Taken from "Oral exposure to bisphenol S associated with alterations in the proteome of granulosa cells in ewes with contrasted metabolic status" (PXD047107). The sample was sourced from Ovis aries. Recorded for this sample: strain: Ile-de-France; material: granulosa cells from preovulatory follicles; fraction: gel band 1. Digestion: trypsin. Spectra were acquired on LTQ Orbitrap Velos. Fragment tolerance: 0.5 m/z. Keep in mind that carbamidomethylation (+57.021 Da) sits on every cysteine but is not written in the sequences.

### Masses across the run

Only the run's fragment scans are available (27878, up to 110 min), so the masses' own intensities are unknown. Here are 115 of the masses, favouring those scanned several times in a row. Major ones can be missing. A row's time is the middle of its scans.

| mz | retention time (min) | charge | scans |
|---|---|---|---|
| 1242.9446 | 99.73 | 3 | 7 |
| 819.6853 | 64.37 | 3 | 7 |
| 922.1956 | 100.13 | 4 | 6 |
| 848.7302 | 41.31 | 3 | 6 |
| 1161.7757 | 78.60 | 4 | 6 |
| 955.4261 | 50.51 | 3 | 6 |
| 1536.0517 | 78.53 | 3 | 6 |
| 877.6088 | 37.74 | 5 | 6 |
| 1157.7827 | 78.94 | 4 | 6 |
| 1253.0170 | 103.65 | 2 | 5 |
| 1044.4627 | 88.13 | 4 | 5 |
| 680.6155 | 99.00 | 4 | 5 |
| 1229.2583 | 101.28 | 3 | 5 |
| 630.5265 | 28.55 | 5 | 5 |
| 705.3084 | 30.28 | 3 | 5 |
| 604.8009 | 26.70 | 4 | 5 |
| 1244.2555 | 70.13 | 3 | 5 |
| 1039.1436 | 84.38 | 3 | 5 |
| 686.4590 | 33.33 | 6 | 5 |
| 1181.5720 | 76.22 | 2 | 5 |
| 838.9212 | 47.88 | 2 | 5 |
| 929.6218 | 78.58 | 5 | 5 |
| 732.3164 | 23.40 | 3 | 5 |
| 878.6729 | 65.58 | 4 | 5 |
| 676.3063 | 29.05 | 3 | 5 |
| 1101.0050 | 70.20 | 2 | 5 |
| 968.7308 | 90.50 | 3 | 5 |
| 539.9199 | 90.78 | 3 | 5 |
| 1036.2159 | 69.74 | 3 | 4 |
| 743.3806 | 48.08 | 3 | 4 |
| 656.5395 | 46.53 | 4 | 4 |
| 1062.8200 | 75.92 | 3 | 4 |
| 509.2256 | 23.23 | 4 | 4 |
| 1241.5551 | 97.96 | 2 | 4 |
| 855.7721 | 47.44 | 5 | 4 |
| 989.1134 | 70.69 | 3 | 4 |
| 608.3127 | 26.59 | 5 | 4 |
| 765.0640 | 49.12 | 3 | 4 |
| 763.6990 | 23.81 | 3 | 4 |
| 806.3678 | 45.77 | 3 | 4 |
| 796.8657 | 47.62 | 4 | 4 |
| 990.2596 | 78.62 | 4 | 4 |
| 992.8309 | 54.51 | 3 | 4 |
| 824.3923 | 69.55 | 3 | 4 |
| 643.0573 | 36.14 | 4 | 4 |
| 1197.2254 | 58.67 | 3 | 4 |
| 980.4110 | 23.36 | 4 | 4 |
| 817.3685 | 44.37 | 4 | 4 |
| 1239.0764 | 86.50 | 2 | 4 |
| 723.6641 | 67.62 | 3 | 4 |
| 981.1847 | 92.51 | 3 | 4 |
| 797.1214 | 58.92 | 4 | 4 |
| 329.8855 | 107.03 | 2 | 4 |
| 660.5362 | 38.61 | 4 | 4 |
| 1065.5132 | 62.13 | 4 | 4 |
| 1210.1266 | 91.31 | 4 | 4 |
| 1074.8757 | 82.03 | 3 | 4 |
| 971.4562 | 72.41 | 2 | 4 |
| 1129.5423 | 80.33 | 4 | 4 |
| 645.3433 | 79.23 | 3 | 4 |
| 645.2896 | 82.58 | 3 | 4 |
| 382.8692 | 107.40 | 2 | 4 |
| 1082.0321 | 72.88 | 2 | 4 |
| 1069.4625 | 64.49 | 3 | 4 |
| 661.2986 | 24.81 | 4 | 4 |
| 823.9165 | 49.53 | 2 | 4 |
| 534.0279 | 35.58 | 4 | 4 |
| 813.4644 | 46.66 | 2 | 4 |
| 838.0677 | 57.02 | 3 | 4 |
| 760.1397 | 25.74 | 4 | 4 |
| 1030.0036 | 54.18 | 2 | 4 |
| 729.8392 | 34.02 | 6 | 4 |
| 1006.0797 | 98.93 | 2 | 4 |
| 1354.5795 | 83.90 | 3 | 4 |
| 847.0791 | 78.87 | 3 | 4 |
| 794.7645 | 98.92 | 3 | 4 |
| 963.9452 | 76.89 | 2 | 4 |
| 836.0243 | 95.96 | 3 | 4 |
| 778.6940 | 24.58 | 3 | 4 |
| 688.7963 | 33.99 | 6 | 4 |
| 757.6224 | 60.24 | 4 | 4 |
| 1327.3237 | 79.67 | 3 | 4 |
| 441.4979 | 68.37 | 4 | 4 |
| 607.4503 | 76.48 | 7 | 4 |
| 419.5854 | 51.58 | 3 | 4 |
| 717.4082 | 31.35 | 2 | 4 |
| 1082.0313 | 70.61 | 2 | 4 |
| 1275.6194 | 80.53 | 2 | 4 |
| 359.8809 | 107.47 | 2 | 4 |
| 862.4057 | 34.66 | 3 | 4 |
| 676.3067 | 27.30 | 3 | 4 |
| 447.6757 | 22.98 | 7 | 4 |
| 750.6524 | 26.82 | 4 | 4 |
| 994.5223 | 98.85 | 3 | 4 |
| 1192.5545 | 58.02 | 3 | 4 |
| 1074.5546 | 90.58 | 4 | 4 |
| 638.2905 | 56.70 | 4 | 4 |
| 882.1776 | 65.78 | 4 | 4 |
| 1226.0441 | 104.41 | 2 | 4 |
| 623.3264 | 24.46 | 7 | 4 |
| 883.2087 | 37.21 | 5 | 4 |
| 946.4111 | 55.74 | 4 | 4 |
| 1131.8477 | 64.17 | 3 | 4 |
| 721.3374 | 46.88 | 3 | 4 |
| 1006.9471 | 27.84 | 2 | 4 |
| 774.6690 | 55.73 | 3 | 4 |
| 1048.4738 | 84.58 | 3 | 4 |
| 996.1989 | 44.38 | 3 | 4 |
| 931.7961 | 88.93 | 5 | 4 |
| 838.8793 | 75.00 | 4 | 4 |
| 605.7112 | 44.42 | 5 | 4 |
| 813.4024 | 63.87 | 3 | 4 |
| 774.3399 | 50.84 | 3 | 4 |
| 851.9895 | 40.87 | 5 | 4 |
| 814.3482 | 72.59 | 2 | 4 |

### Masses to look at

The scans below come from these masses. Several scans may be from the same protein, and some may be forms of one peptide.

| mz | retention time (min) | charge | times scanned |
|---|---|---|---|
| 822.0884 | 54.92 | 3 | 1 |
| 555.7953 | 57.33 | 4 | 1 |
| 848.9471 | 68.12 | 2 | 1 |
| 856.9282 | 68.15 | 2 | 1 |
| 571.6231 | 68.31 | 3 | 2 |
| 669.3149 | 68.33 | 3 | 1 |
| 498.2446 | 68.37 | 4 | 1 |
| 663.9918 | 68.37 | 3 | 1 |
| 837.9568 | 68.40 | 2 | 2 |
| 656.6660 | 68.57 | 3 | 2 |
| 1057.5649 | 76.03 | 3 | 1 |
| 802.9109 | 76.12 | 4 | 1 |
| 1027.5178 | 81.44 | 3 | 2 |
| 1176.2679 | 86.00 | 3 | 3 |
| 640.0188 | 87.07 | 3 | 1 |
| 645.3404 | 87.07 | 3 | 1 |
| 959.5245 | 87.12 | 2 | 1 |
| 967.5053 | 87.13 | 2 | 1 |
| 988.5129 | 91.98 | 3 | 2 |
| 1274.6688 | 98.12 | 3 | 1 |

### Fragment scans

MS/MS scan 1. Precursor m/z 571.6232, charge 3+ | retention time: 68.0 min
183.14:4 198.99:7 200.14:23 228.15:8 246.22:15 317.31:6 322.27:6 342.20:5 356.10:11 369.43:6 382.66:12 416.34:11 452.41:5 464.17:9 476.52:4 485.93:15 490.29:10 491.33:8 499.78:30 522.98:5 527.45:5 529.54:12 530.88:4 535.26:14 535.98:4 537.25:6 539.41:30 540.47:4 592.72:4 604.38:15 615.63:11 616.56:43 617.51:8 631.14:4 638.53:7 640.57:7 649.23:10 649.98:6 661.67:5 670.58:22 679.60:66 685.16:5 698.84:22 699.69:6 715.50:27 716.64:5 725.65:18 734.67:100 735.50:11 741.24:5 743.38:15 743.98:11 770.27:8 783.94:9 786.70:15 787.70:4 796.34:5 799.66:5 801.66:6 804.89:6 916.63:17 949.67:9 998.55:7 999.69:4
First choice: NLQPGSEYAVSLVAVK and a calcium ion in place of two protons (+37.947 Da), position not fixed by the fragments, probability 0.90
Protein: Fibronectin (JEQ12_009821, A0A6P3E1Q0)
Marked peaks:
| m/z | ion |
|---|---|
| 200.14 | a2+ |
| 228.15 | b2+ |
| 246.22 | y2+ |
| 317.31 | y3+ |
| 356.10 | b3+ |
| 416.34 | y4+ |
| 464.17 | b8++ |
| 499.78 | b9++ |
| 529.54 | y5+ |
| 616.56 | y6+ |
| 617.51 | y6+ 13C |
| 631.14 | y12++ |
| 649.23 | b12++ |
| 670.58 | y13-H2O++ |
| 679.60 | y13++ |
| 698.84 | b13++ |
| 715.50 | y7+ |
| 716.64 | y7+ 13C |
| 725.65 | b14-H2O++ |
| 734.67 | b14++ |
| 743.38 | y14++ |
| 783.94 | b15++ |
| 786.70 | y8+ |
| 787.70 | y8+ 13C |
| 949.67 | y9+ |
| 998.55 | b9+ |
| 999.69 | b9+ 13C |

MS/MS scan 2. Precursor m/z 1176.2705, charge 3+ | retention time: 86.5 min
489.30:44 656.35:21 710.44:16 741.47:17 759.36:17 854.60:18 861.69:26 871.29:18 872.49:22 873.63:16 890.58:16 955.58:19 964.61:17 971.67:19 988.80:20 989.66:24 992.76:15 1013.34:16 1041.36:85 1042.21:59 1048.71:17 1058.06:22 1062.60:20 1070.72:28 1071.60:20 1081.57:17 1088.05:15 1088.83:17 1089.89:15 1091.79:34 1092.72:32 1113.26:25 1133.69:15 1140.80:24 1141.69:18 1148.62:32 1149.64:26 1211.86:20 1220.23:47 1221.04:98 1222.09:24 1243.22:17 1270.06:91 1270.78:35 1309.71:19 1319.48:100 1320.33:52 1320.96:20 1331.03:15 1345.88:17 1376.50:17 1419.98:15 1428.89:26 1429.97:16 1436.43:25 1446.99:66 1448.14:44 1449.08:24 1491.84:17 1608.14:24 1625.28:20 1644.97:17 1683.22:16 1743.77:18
First choice: EVTSESGSIVVSGLTPGVEYVYTISVLRDGQER, probability 0.90
Protein: Fibronectin (JEQ12_009821, A0A6P3E1Q0)
Marked peaks:
| m/z | ion |
|---|---|
| 489.30 | y4+ |
| 759.36 | b8-H2O+ |
| 872.49 | b9-H2O+ |
| 890.58 | b9+ |
| 989.66 | b10+ |
| 992.76 | y17++ |
| 1041.36 | y18++ |
| 1070.72 | b11-H2O+ |
| 1071.60 | b11-H2O+ 13C |
| 1088.83 | b11+ |
| 1091.79 | y19++ |
| 1133.69 | y32+++ |
| 1220.23 | y22++ |
| 1270.06 | y23++ |
| 1319.48 | y24++ |
| 1345.88 | b14+ |
| 1428.89 | b15-H2O+ |
| 1429.97 | b15-H2O+ 13C |
| 1446.99 | b15+ |

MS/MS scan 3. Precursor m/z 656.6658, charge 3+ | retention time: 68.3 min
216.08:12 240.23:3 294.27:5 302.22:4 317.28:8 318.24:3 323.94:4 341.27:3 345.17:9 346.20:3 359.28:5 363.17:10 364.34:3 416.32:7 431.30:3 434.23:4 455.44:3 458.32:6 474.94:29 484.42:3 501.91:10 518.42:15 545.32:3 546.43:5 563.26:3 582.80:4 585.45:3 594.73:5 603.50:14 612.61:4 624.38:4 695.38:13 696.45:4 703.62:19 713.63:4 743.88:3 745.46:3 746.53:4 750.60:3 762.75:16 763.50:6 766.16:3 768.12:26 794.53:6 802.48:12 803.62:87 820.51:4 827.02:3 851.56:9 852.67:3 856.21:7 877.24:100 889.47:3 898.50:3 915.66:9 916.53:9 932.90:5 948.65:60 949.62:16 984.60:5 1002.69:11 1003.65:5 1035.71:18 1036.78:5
First choice: NTFAEVTGLSPGVTYHFK, probability 0.99
Protein: Fibronectin (JEQ12_009821, A0A6P3E1Q0)
Marked peaks:
| m/z | ion |
|---|---|
| 216.08 | b2+ |
| 294.27 | y2+ |
| 345.17 | b3-H2O+ |
| 363.17 | b3+ |
| 364.34 | b3+ 13C |
| 416.32 | b4-H2O+ |
| 431.30 | y3+ |
| 434.23 | b4+ |
| 474.94 | y8++ |
| 501.91 | b10-H2O++ |
| 518.42 | y9++ |
| 545.32 | b5-H2O+ |
| 563.26 | b5+ |
| 603.50 | y11++ |
| 695.38 | y5+ |
| 696.45 | y5+ 13C |
| 703.62 | y13++ |
| 745.46 | b7-H2O+ |
| 746.53 | b7-NH3+ |
| 763.50 | b7+ |
| 768.12 | y14++ |
| 794.53 | y6+ |
| 802.48 | b8-H2O+ |
| 803.62 | y15++ |
| 820.51 | b8+ |
| 851.56 | y7+ |
| 852.67 | y7+ 13C |
| 877.24 | y16++ |
| 948.65 | y8+ |
| 949.62 | y8+ 13C |
| 1035.71 | y9+ |
| 1036.78 | y9+ 13C |

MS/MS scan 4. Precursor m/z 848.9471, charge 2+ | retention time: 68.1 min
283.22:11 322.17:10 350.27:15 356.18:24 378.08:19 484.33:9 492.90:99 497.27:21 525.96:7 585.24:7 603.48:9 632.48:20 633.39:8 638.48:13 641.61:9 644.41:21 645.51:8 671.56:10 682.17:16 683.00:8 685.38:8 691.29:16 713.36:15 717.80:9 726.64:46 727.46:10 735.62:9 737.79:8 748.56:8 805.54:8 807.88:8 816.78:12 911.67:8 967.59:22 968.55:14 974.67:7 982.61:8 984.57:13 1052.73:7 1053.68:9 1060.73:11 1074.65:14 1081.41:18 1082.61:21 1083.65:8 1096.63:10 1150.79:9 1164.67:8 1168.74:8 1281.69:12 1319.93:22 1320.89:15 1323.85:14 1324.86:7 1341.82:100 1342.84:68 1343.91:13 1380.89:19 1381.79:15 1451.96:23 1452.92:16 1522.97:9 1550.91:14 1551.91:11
Compared with scan 1, the neutral mass is about 15.97 Da lighter. The peaks in common include scan 1's b3+. Shifted by that mass, divided by the ion's charge: that scan's b9+ to 982.61, y13++ to 671.56, y14++ to 735.62.
First choice: NLQPGSEYAVSLVAVK + a sodium ion in place of a proton (+21.982 Da) (site open), probability 0.90
Protein: Fibronectin (JEQ12_009821, A0A6P3E1Q0)
Marked peaks:
| m/z | ion |
|---|---|
| 356.18 | b3+ |
| 671.56 | y13++ |
| 726.64 | y14-H2O++ |
| 735.62 | y14++ |
| 748.56 | b7+ |
| 911.67 | b8+ |
| 982.61 | b9+ |
| 1081.41 | b10+ |
| 1082.61 | y10-H2O+ |
| 1083.65 | y10-H2O+ 13C |
| 1168.74 | b11+ |
| 1281.69 | b12+ |
| 1323.85 | y13-H2O+ |
| 1341.82 | y13+ |
| 1342.84 | y13+ 13C |
| 1380.89 | b13+ |
| 1381.79 | b13+ 13C |
| 1451.96 | b14+ |
| 1452.92 | b14+ 13C |
| 1550.91 | b15+ |
| 1551.91 | b15+ 13C |

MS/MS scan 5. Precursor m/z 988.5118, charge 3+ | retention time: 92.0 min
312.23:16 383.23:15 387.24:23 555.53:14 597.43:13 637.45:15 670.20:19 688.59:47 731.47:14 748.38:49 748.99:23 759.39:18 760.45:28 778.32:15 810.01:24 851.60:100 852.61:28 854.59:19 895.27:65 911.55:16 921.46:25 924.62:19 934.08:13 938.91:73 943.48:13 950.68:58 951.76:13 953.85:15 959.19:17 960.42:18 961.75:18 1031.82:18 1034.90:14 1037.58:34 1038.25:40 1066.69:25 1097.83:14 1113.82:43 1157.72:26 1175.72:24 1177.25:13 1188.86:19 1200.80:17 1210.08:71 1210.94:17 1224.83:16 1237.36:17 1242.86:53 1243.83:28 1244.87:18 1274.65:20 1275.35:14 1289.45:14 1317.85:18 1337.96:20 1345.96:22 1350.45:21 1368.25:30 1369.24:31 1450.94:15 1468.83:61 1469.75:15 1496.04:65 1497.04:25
First choice: no confident match

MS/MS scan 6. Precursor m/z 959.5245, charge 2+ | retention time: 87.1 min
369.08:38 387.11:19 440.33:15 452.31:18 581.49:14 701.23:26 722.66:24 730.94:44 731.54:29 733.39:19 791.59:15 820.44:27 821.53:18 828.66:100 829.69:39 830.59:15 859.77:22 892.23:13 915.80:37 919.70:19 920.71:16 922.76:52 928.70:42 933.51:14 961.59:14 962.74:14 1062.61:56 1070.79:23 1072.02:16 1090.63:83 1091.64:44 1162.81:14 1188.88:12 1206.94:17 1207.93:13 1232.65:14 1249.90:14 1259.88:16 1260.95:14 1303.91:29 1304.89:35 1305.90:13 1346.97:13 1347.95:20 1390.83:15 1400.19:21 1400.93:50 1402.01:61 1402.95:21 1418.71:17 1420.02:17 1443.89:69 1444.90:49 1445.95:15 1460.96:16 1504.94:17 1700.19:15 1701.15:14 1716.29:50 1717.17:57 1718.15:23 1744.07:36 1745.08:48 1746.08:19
First choice: VTWAPPSSIELTNLLVR plus a sodium ion in place of a proton (+21.982 Da), site not determined, probability 0.40
Protein: Fibronectin (JEQ12_009821, A0A6P3E1Q0), if the peptide is right
Marked peaks:
| m/z | ion |
|---|---|
| 387.11 | b3+ or y3+ |
| 440.33 | b4-H2O+ |
| 730.94 | y13++ |
| 828.66 | y7+ |
| 829.69 | y7+ 13C |
| 859.77 | y15++ |
| 961.59 | y8-H2O+ |
| 1090.63 | b10+ |
| 1091.64 | b10+ 13C |
| 1162.81 | y10-NH3+ |
| 1304.89 | b12+ |
| 1305.90 | b12+ 13C |
| 1390.83 | a13+ |
| 1418.71 | b13+ |
| 1460.96 | y13+ |
| 1744.07 | b16+ |
| 1745.08 | b16+ 13C |

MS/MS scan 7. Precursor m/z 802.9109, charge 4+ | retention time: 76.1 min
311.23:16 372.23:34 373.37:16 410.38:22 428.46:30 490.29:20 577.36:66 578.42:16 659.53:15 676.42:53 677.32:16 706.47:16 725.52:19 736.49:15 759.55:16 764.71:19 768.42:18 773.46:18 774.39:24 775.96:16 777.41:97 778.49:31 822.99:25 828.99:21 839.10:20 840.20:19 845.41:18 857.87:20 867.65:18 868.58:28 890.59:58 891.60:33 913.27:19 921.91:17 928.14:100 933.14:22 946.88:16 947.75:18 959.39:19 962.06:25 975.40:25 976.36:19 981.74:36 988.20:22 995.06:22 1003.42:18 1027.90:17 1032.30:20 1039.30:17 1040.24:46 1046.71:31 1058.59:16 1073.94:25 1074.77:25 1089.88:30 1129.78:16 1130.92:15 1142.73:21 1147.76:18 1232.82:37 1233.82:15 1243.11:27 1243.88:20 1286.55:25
First choice: KVVTPLSPPTNLHLEANPDTGVLTVSWER plus a calcium ion in place of two protons (+37.947 Da), site not determined, probability 0.90
Protein: Fibronectin (JEQ12_009821, A0A6P3E1Q0)
Marked peaks:
| m/z | ion |
|---|---|
| 410.38 | b4-H2O+ |
| 428.46 | b4+ |
| 490.29 | y3+ |
| 577.36 | y4+ |
| 578.42 | y4+ 13C |
| 676.42 | y5+ |
| 677.32 | y5+ 13C |
| 725.52 | b7+ |
| 777.41 | y6+ |
| 778.49 | y6+ 13C |
| 868.58 | b16++ |
| 890.59 | y7+ |
| 891.60 | y7+ 13C |
| 913.27 | y16++ |
| 928.14 | y25+++ |
| 981.74 | y17++ |
| 1027.90 | y28+++ |
| 1046.71 | y9+ |
| 1147.76 | y10+ |
| 1286.55 | y23++ |

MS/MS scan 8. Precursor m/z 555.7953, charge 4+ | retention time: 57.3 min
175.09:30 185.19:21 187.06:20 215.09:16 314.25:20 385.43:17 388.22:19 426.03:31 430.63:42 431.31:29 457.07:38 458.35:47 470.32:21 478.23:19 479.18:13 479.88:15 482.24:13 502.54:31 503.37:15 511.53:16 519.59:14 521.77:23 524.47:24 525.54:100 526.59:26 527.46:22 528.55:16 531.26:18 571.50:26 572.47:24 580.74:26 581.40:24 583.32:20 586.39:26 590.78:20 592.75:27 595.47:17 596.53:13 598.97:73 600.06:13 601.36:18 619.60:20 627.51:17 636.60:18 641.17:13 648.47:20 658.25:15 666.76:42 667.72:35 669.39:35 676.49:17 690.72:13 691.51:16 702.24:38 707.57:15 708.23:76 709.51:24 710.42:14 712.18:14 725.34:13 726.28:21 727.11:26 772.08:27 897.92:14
First choice: not identified

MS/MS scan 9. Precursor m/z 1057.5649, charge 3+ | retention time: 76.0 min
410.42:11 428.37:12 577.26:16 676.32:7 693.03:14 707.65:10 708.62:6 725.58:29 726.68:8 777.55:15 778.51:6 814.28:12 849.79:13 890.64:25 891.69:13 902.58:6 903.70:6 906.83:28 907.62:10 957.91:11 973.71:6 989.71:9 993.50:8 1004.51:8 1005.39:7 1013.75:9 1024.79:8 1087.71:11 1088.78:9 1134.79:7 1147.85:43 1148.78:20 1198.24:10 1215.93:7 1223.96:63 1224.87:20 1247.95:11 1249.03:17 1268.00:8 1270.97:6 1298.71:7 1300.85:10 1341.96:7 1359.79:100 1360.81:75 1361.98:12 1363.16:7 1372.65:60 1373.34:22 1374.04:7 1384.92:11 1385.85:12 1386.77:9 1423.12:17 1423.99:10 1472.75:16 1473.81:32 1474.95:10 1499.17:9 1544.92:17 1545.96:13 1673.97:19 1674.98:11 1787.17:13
Against scan 7, this peptide measures about 37.94 Da lighter. Shared peaks include scan 7's b4+, b7+, y6+, y7+ and y10+. Moved by the same mass, divided by the ion's charge: that scan's b16++ to 849.79.
First choice: KVVTPLSPPTNLHLEANPDTGVLTVSWER, probability 0.99
Protein: Fibronectin (JEQ12_009821, A0A6P3E1Q0)
Marked peaks:
| m/z | ion |
|---|---|
| 410.42 | b4-H2O+ |
| 428.37 | b4+ |
| 693.03 | b13++ |
| 707.65 | b7-H2O+ |
| 725.58 | b7+ |
| 726.68 | b7+ 13C |
| 777.55 | y6+ |
| 778.51 | y6+ 13C |
| 814.28 | b15++ |
| 849.79 | b16++ |
| 890.64 | y7+ |
| 891.69 | y7+ 13C |
| 902.58 | b9-NH3+ |
| 906.83 | b17++ |
| 989.71 | y8+ |
| 1134.79 | b11+ |
| 1147.85 | y10+ |
| 1148.78 | y10+ 13C |
| 1223.96 | y22++ |
| 1247.95 | b12+ |
| 1359.79 | y12+ |
| 1360.81 | y12+ 13C |
| 1372.65 | y25++ |
| 1384.92 | b13+ |
| 1385.85 | b13+ 13C |
| 1423.12 | y26++ |
| 1472.75 | y27++ |
| 1473.81 | y13+ |
| 1474.95 | y13+ 13C |
| 1499.17 | b28++ |
| 1544.92 | y14+ |
| 1545.96 | y14+ 13C |
| 1673.97 | y15+ |
| 1674.98 | y15+ 13C |
| 1787.17 | y16+ |

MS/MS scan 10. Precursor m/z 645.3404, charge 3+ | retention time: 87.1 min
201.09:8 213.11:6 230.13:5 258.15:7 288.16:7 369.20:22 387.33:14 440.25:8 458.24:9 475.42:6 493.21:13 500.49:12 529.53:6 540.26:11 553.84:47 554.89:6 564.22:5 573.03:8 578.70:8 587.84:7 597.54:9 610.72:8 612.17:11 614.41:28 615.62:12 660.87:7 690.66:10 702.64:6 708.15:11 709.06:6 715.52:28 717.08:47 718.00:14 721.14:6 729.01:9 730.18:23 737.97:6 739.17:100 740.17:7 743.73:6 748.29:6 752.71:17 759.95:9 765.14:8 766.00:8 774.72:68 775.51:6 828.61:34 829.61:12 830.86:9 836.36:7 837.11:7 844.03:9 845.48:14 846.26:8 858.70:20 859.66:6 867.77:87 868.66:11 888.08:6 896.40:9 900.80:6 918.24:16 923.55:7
First choice: VTWAPPSSIELTNLLVR, carrying a calcium ion in place of two protons (+37.947 Da) at an undetermined site, probability 0.90
Protein: Fibronectin (JEQ12_009821, A0A6P3E1Q0)
Marked peaks:
| m/z | ion |
|---|---|
| 201.09 | b2+ |
| 369.20 | b3-H2O+ or y3-H2O+ |
| 387.33 | y3+ or b3+ |
| 440.25 | b4-H2O+ |
| 458.24 | b4+ |
| 500.49 | y4+ |
| 553.84 | b10++ |
| 597.54 | y5-NH3+ |
| 614.41 | y5+ |
| 660.87 | b12++ |
| 690.66 | y12++ |
| 715.52 | y6+ |
| 730.18 | y13-H2O++ |
| 739.17 | y13++ |
| 774.72 | y14++ or b14++ |
| 828.61 | y7+ |
| 829.61 | y7+ 13C |
| 830.86 | b15++ |
| 858.70 | y15-H2O++ |
| 867.77 | y15++ |
| 918.24 | y16++ |

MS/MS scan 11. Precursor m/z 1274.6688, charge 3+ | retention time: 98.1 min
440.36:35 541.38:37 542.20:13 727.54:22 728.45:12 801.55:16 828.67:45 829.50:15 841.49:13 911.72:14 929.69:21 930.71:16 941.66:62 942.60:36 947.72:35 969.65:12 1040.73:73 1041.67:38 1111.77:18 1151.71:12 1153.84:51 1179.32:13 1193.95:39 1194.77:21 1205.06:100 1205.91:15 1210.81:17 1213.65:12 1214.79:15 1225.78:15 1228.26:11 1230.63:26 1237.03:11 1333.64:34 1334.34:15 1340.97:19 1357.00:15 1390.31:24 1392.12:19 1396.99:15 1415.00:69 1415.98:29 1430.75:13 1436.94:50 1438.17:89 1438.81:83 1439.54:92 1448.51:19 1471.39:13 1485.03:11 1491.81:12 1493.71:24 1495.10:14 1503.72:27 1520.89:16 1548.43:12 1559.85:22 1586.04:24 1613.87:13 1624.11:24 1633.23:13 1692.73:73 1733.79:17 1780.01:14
First choice: VTGVFTTLQPLGSIPPYNTEVTETTIVITWTPAPR and a sodium ion in place of a proton (+21.982 Da), position not fixed by the fragments, probability 0.40
Protein: Fibronectin (JEQ12_009821, A0A6P3E1Q0), if the peptide is right
Marked peaks:
| m/z | ion |
|---|---|
| 440.36 | y4+ |
| 541.38 | y5+ |
| 542.20 | y5+ 13C |
| 727.54 | y6+ |
| 728.45 | y6+ 13C |
| 801.55 | b8-H2O+ |
| 828.67 | y7+ |
| 829.50 | y7+ 13C |
| 929.69 | b9-H2O+ |
| 941.66 | y8+ |
| 942.60 | y8+ 13C |
| 947.72 | b9+ |
| 1040.73 | y9+ |
| 1041.67 | y9+ 13C |
| 1153.84 | y10+ |
| 1205.06 | y21++ |
| 1214.79 | b12+ |
| 1333.64 | y24++ |
| 1392.12 | b26++ |
| 1396.99 | b14-H2O+ |
| 1415.00 | b14+ |
| 1415.98 | b14+ 13C |
| 1438.17 | y26++ |
| 1485.03 | y13+ |
| 1548.43 | b29++ |
| 1586.04 | y14+ |
| 1733.79 | y31++ |

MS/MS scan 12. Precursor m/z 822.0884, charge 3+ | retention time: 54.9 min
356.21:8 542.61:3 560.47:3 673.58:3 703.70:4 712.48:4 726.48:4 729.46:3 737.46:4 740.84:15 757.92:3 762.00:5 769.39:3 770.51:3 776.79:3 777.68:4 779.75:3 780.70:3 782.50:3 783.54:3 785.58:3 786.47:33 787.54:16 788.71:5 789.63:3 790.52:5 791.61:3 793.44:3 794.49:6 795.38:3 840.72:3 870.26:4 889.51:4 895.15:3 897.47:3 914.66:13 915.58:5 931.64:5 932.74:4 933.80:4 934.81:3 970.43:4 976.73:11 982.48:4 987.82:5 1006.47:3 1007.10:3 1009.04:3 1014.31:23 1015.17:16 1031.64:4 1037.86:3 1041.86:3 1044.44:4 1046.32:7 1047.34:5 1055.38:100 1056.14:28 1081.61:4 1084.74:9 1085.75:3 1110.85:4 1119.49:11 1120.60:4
First choice: no reliable match

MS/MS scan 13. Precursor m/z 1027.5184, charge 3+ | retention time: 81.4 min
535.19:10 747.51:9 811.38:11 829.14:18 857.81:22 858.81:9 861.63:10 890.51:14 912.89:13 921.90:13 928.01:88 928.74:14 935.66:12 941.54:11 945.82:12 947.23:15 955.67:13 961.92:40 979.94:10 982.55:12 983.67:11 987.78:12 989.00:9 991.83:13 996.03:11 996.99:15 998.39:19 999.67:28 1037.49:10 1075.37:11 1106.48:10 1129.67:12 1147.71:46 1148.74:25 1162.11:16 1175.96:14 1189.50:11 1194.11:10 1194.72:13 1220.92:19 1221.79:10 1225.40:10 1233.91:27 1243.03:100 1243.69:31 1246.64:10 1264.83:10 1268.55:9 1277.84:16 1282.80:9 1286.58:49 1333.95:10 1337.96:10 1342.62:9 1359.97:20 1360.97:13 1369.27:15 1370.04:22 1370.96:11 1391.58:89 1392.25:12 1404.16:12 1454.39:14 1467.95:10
First choice: VVTPLSPPTNLHLEANPDTGVLTVSWER with a potassium ion in place of a proton (+37.956 Da) (unlocalised), probability 0.40
Protein: Fibronectin (JEQ12_009821, A0A6P3E1Q0), if the peptide is right
Marked peaks:
| m/z | ion |
|---|---|
| 829.14 | y22+++ |
| 861.63 | b16++ |
| 890.51 | y7+ |
| 928.01 | y25+++ |
| 961.92 | y26+++ |
| 1147.71 | y10+ |
| 1148.74 | y10+ 13C |
| 1243.03 | y22++ |
| 1243.69 | b24-H2O++ |
| 1286.58 | y23++ |
| 1359.97 | y12+ |
| 1360.97 | y12+ 13C |
| 1370.04 | b13+ |
| 1370.96 | b13+ 13C |
| 1391.58 | y25++ |

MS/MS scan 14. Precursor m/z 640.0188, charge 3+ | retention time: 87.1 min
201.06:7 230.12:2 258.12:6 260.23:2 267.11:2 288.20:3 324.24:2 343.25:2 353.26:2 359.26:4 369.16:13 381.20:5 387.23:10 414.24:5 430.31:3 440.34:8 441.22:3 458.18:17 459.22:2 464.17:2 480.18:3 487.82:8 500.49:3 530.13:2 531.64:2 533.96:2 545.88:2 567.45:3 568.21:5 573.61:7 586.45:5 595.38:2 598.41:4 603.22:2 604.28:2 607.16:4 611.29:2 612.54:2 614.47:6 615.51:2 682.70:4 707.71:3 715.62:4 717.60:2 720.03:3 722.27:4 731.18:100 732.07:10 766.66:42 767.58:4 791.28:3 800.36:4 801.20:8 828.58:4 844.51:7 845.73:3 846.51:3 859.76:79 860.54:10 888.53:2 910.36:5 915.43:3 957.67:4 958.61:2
Relative to scan 10, the neutral mass is about 15.96 Da lighter. The peaks in common include that scan's b2+, b4+, y4+, y5+ and y7+. Moved by the same mass, divided by the ion's charge: that scan's y13++ to 731.18, y15++ to 859.76.
First choice: VTWAPPSSIELTNLLVR plus a sodium ion in place of a proton (+21.982 Da), site not determined, probability 0.90
Protein: Fibronectin (JEQ12_009821, A0A6P3E1Q0)
Marked peaks:
| m/z | ion |
|---|---|
| 201.06 | b2+ |
| 359.26 | a3+ |
| 369.16 | b3-H2O+ or y3-H2O+ |
| 387.23 | y3+ or b3+ |
| 440.34 | b4-H2O+ |
| 441.22 | b4-H2O+ 13C |
| 458.18 | b4+ |
| 459.22 | b4+ 13C |
| 500.49 | y4+ |
| 614.47 | y5+ |
| 615.51 | y5+ 13C |
| 731.18 | y13++ |
| 766.66 | y14++ or b14++ |
| 828.58 | y7+ |
| 859.76 | y15++ |

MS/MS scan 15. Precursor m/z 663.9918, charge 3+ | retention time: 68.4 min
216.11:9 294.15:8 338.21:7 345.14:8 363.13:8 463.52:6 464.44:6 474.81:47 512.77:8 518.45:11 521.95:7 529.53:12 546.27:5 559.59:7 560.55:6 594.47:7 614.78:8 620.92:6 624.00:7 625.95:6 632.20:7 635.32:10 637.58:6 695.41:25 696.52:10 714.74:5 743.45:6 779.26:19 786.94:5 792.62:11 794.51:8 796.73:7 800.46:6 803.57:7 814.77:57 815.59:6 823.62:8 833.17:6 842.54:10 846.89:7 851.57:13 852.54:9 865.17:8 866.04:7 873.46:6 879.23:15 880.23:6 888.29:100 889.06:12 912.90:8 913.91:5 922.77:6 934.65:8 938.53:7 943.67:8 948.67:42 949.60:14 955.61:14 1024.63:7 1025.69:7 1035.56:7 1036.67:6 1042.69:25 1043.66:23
First choice: no peptide assigned

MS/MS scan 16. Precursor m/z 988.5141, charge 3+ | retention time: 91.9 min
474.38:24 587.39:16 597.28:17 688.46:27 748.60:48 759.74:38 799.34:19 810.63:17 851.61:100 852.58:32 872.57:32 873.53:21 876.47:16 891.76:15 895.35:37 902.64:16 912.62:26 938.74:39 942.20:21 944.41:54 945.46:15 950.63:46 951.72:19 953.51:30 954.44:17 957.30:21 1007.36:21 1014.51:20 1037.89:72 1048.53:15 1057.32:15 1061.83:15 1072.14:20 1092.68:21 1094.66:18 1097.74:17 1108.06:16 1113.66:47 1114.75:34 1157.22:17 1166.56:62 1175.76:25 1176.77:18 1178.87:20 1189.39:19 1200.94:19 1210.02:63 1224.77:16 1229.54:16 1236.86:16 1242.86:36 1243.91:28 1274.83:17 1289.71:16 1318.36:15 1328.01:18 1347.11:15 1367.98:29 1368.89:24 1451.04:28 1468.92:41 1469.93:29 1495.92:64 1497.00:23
First choice: unknown

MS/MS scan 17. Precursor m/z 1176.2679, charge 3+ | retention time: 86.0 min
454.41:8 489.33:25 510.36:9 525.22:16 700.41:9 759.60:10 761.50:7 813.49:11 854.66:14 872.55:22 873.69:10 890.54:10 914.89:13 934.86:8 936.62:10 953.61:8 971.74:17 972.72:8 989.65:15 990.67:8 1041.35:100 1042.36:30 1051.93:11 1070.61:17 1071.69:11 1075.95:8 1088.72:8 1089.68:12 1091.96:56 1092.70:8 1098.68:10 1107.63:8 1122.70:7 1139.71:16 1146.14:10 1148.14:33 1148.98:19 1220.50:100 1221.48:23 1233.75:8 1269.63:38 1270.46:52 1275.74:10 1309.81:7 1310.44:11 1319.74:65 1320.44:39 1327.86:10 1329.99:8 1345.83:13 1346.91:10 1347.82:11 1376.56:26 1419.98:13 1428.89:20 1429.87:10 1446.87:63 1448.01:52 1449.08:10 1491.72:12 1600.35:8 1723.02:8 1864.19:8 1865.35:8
Same precursor as scan 2. The peaks in common include scan 2's b11+, b14+, b15+, y4+, y18++, y19++, y22++ and y23++.
First choice: EVTSESGSIVVSGLTPGVEYVYTISVLRDGQER, probability 0.90
Protein: Fibronectin (JEQ12_009821, A0A6P3E1Q0)
Marked peaks:
| m/z | ion |
|---|---|
| 489.33 | y4+ |
| 872.55 | b9-H2O+ |
| 890.54 | b9+ |
| 914.89 | y15++ or b19++ |
| 989.65 | b10+ |
| 990.67 | b10+ 13C |
| 1041.35 | y18++ |
| 1070.61 | b11-H2O+ |
| 1071.69 | b11-H2O+ 13C |
| 1088.72 | b11+ |
| 1091.96 | y19++ |
| 1148.14 | y20++ |
| 1220.50 | y22++ |
| 1269.63 | y23++ |
| 1310.44 | y24-H2O++ |
| 1327.86 | b26++ or b14-H2O+ |
| 1345.83 | b14+ |
| 1346.91 | b14+ 13C |
| 1428.89 | b15-H2O+ |
| 1429.87 | b15-H2O+ 13C |
| 1446.87 | b15+ |
| 1491.72 | y28++ |

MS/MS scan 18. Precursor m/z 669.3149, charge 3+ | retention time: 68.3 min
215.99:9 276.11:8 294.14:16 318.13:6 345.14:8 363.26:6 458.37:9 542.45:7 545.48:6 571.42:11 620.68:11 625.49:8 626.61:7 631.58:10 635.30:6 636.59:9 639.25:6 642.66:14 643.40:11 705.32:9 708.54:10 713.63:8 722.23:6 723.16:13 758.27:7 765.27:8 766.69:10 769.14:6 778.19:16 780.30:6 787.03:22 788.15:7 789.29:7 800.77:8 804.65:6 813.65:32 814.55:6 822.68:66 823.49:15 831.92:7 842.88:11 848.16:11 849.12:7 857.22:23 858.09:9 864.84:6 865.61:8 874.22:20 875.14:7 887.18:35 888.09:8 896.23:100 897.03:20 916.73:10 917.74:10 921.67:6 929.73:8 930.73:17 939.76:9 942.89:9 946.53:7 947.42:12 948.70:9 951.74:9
First choice: NTFAEVTGLSPGVTYHFK plus a calcium ion in place of two protons (+37.947 Da), site not determined, probability 0.40
Protein: Fibronectin (JEQ12_009821, A0A6P3E1Q0), if the peptide is right
Marked peaks:
| m/z | ion |
|---|---|
| 215.99 | b2+ |
| 276.11 | y2-H2O+ |
| 294.14 | y2+ |
| 345.14 | b3-H2O+ |
| 363.26 | b3+ |
| 631.58 | y17+++ |
| 787.03 | y14++ |
| 813.65 | y15-H2O++ |
| 822.68 | y15++ |
| 857.22 | b16++ |
| 887.18 | y16-H2O++ |
| 896.23 | y16++ |
| 930.73 | b17++ |
| 946.53 | y17++ |
| 948.70 | y8+ |

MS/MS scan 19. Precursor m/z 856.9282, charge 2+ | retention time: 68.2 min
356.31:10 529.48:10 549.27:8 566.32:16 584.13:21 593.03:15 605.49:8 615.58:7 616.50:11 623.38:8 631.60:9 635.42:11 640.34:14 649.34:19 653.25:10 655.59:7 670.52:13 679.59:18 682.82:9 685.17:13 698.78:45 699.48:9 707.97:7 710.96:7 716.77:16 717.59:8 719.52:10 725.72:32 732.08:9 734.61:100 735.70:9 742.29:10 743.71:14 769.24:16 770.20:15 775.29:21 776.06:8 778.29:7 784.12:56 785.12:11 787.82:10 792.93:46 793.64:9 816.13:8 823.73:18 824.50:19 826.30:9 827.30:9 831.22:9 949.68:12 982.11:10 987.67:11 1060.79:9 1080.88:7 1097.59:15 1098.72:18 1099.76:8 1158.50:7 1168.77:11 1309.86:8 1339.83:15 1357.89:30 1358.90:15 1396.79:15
First choice: NLQPGSEYAVSLVAVK + a calcium ion in place of two protons (+37.947 Da) (site open), probability 0.40
Protein: Fibronectin (JEQ12_009821, A0A6P3E1Q0), if the peptide is right
Marked peaks:
| m/z | ion |
|---|---|
| 356.31 | b3+ |
| 529.48 | y5+ |
| 616.50 | y6+ |
| 679.59 | y13++ |
| 734.61 | y14-H2O++ |
| 743.71 | y14++ |
| 949.68 | y9+ |
| 1097.59 | b10+ |
| 1098.72 | y10-H2O+ |
| 1339.83 | y13-H2O+ |
| 1357.89 | y13+ |
| 1358.90 | y13+ 13C |
| 1396.79 | b13+ |

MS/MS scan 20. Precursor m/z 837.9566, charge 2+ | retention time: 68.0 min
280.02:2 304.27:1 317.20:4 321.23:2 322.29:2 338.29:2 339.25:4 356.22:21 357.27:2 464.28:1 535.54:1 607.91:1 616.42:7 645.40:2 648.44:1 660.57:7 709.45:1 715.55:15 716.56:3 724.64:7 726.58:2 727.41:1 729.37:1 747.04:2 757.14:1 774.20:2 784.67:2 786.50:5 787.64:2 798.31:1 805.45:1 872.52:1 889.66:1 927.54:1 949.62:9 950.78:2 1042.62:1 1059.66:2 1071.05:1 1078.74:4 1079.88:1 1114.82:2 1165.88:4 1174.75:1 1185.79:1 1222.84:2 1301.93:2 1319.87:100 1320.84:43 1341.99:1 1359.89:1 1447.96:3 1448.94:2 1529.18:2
Compared with scan 4, this peptide measures about 21.98 Da lighter. Shared peaks include scan 4's b3+. Moved by the same mass, divided by the ion's charge: scan 4's b10+ to 1059.66, y13+ to 1319.87, y13++ to 660.57, y14++ to 724.64.
First choice: NLQPGSEYAVSLVAVK, probability 0.99
Protein: Fibronectin (JEQ12_009821, A0A6P3E1Q0)
Marked peaks:
| m/z | ion |
|---|---|
| 317.20 | y3+ |
| 338.29 | b3-H2O+ |
| 339.25 | b3-NH3+ |
| 356.22 | b3+ |
| 357.27 | b3+ 13C |
| 616.42 | y6+ |
| 660.57 | y13++ |
| 715.55 | y7+ |
| 716.56 | y7+ 13C |
| 724.64 | y14++ |
| 786.50 | y8+ |
| 787.64 | y8+ 13C |
| 949.62 | y9+ |
| 950.78 | y9+ 13C |
| 1059.66 | b10+ |
| 1078.74 | y10+ |
| 1079.88 | y10+ 13C |
| 1165.88 | y11+ |
| 1319.87 | y13+ |
| 1320.84 | y13+ 13C |
| 1447.96 | y14+ |
| 1448.94 | y14+ 13C |

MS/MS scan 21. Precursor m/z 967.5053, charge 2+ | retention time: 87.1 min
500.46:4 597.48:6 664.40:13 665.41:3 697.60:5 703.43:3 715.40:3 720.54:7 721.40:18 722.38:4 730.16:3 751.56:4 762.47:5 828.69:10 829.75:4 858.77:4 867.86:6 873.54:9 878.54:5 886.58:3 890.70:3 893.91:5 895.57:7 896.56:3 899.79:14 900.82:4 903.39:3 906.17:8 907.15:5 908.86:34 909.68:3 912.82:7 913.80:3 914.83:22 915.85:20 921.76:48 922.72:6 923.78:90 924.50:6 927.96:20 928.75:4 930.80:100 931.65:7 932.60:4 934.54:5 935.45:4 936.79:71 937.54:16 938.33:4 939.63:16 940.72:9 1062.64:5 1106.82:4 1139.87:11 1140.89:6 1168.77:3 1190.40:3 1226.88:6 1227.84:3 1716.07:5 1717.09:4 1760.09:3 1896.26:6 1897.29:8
First choice: VTWAPPSSIELTNLLVR with a calcium ion in place of two protons (+37.947 Da); the site is not settled, probability 0.30
Protein: Fibronectin (JEQ12_009821, A0A6P3E1Q0), if the peptide is right
Marked peaks:
| m/z | ion |
|---|---|
| 500.46 | y4+ |
| 597.48 | y5-NH3+ |
| 715.40 | y6+ |
| 721.40 | b7-H2O+ |
| 722.38 | b7-H2O+ 13C |
| 828.69 | y7+ |
| 829.75 | y7+ 13C |
| 908.86 | y16-H2O++ |
| 939.63 | b9+ |
| 940.72 | b9+ 13C |
| 1760.09 | b16+ |

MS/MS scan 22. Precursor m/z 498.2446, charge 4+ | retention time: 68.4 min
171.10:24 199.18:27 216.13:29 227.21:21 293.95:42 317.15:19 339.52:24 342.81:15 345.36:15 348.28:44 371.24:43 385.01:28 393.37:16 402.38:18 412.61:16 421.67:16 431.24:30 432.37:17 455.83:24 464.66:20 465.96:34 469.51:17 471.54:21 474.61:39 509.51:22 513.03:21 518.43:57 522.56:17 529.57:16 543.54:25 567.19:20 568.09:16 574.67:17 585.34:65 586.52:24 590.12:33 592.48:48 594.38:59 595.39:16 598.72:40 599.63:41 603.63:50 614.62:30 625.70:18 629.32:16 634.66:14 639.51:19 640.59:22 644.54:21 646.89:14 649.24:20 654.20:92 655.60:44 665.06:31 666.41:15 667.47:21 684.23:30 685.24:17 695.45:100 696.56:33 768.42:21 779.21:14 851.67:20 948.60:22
Relative to scan 3, this peptide measures about 21.97 Da heavier. Recurring here: scan 3's b2+, y2+, y3+, y5+, y7+, y8+, y9++ and y11++. Shifted by that mass, divided by the ion's charge: that scan's b5+ to 585.34, y14++ to 779.21.
First choice: NTFAEVTGLSPGVTYHFK, carrying a sodium ion in place of a proton (+21.982 Da) at an undetermined site, probability 0.90
Protein: Fibronectin (JEQ12_009821, A0A6P3E1Q0)
Marked peaks:
| m/z | ion |
|---|---|
| 216.13 | b2+ |
| 293.95 | y2+ |
| 348.28 | y5++ |
| 431.24 | y3+ |
| 469.51 | y13+++ or b9-H2O++ |
| 518.43 | y9++ |
| 543.54 | y15+++ |
| 567.19 | b5-H2O+ |
| 585.34 | b5+ |
| 586.52 | b5+ 13C |
| 592.48 | y16+++ |
| 594.38 | y4+ |
| 595.39 | y4+ 13C |
| 598.72 | b12++ |
| 603.63 | y11++ |
| 639.51 | b13-H2O++ |
| 654.20 | y12++ |
| 666.41 | b6-H2O+ |
| 684.23 | b6+ |
| 685.24 | b6+ 13C |
| 695.45 | y5+ |
| 696.56 | y5+ 13C |
| 768.42 | b7-NH3+ |
| 779.21 | y14++ |
| 851.67 | y7+ |
| 948.60 | y8+ |

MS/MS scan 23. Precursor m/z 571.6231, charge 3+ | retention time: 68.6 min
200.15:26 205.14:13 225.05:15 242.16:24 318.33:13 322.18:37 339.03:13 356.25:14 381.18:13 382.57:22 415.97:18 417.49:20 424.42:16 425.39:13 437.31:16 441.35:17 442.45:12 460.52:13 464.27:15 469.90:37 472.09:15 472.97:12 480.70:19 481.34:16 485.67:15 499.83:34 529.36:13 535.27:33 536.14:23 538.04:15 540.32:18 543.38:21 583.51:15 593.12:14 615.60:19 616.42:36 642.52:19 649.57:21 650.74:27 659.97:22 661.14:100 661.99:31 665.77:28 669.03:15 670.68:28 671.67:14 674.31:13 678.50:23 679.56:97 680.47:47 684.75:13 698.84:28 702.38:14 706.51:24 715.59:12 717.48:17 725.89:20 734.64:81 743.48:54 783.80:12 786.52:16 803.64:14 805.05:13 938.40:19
First choice: NLQPGSEYAVSLVAVK, carrying a calcium ion in place of two protons (+37.947 Da) at an undetermined site, probability 0.40
Protein: Fibronectin (JEQ12_009821, A0A6P3E1Q0), if the peptide is right
Marked peaks:
| m/z | ion |
|---|---|
| 200.15 | a2+ |
| 356.25 | b3+ |
| 464.27 | b8++ |
| 499.83 | b9++ |
| 529.36 | y5+ |
| 616.42 | y6+ |
| 649.57 | b12++ |
| 679.56 | y13++ |
| 698.84 | b13++ |
| 715.59 | y7+ |
| 734.64 | b14++ |
| 743.48 | y14++ |
| 783.80 | b15++ |
| 786.52 | y8+ |

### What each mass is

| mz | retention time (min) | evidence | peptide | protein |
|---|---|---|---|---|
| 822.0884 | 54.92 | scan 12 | unassigned | - |
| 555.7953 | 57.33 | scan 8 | unassigned | - |
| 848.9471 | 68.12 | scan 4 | NLQPGSEYAVSLVAVK with a sodium ion in place of a proton (+21.982 Da) (unlocalised) | Fibronectin (A0A6P3E1Q0) |
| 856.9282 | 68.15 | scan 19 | NLQPGSEYAVSLVAVK, carrying a calcium ion in place of two protons (+37.947 Da) at an undetermined site (only a guess) | Fibronectin (A0A6P3E1Q0), if the peptide is right |
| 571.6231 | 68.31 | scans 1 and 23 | NLQPGSEYAVSLVAVK and a calcium ion in place of two protons (+37.947 Da), position not fixed by the fragments | Fibronectin (A0A6P3E1Q0) |
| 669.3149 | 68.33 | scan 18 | NTFAEVTGLSPGVTYHFK with a calcium ion in place of two protons (+37.947 Da); the site is not settled (only a guess) | Fibronectin (A0A6P3E1Q0), if the peptide is right |
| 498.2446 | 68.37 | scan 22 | NTFAEVTGLSPGVTYHFK and a sodium ion in place of a proton (+21.982 Da), position not fixed by the fragments | Fibronectin (A0A6P3E1Q0) |
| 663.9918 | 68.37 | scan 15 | unassigned | - |
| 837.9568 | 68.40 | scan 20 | NLQPGSEYAVSLVAVK | Fibronectin (A0A6P3E1Q0) |
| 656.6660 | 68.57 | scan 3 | NTFAEVTGLSPGVTYHFK | Fibronectin (A0A6P3E1Q0) |
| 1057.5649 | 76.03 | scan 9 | KVVTPLSPPTNLHLEANPDTGVLTVSWER | Fibronectin (A0A6P3E1Q0) |
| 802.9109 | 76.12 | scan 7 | KVVTPLSPPTNLHLEANPDTGVLTVSWER and a calcium ion in place of two protons (+37.947 Da), position not fixed by the fragments | Fibronectin (A0A6P3E1Q0) |
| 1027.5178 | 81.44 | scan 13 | VVTPLSPPTNLHLEANPDTGVLTVSWER and a potassium ion in place of a proton (+37.956 Da), position not fixed by the fragments (only a guess) | Fibronectin (A0A6P3E1Q0), if the peptide is right |
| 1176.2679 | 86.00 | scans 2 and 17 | EVTSESGSIVVSGLTPGVEYVYTISVLRDGQER | Fibronectin (A0A6P3E1Q0) |
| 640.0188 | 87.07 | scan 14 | VTWAPPSSIELTNLLVR plus a sodium ion in place of a proton (+21.982 Da), site not determined | Fibronectin (A0A6P3E1Q0) |
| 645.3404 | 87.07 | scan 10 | VTWAPPSSIELTNLLVR with a calcium ion in place of two protons (+37.947 Da); the site is not settled | Fibronectin (A0A6P3E1Q0) |
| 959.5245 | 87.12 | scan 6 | VTWAPPSSIELTNLLVR and a sodium ion in place of a proton (+21.982 Da), position not fixed by the fragments (only a guess) | Fibronectin (A0A6P3E1Q0), if the peptide is right |
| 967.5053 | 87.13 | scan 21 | VTWAPPSSIELTNLLVR with a calcium ion in place of two protons (+37.947 Da) (unlocalised) (only a guess) | Fibronectin (A0A6P3E1Q0), if the peptide is right |
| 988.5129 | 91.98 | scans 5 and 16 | unassigned | - |
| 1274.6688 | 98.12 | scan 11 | VTGVFTTLQPLGSIPPYNTEVTETTIVITWTPAPR with a sodium ion in place of a proton (+21.982 Da) (unlocalised) (only a guess) | Fibronectin (A0A6P3E1Q0), if the peptide is right |

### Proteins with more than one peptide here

- Scans 1, 2, 3, 4, 7, 9, 10, 14, 17, 20 and 22: 5 peptides of Fibronectin (JEQ12_009821, A0A6P3E1Q0). These scans cover residues 960-977, 1056-1071, 1131-1163, 1170-1198 and 1286-1302 of its 2297 residues. Scans 6, 11, 13, 18, 19, 21 and 23 may belong here too.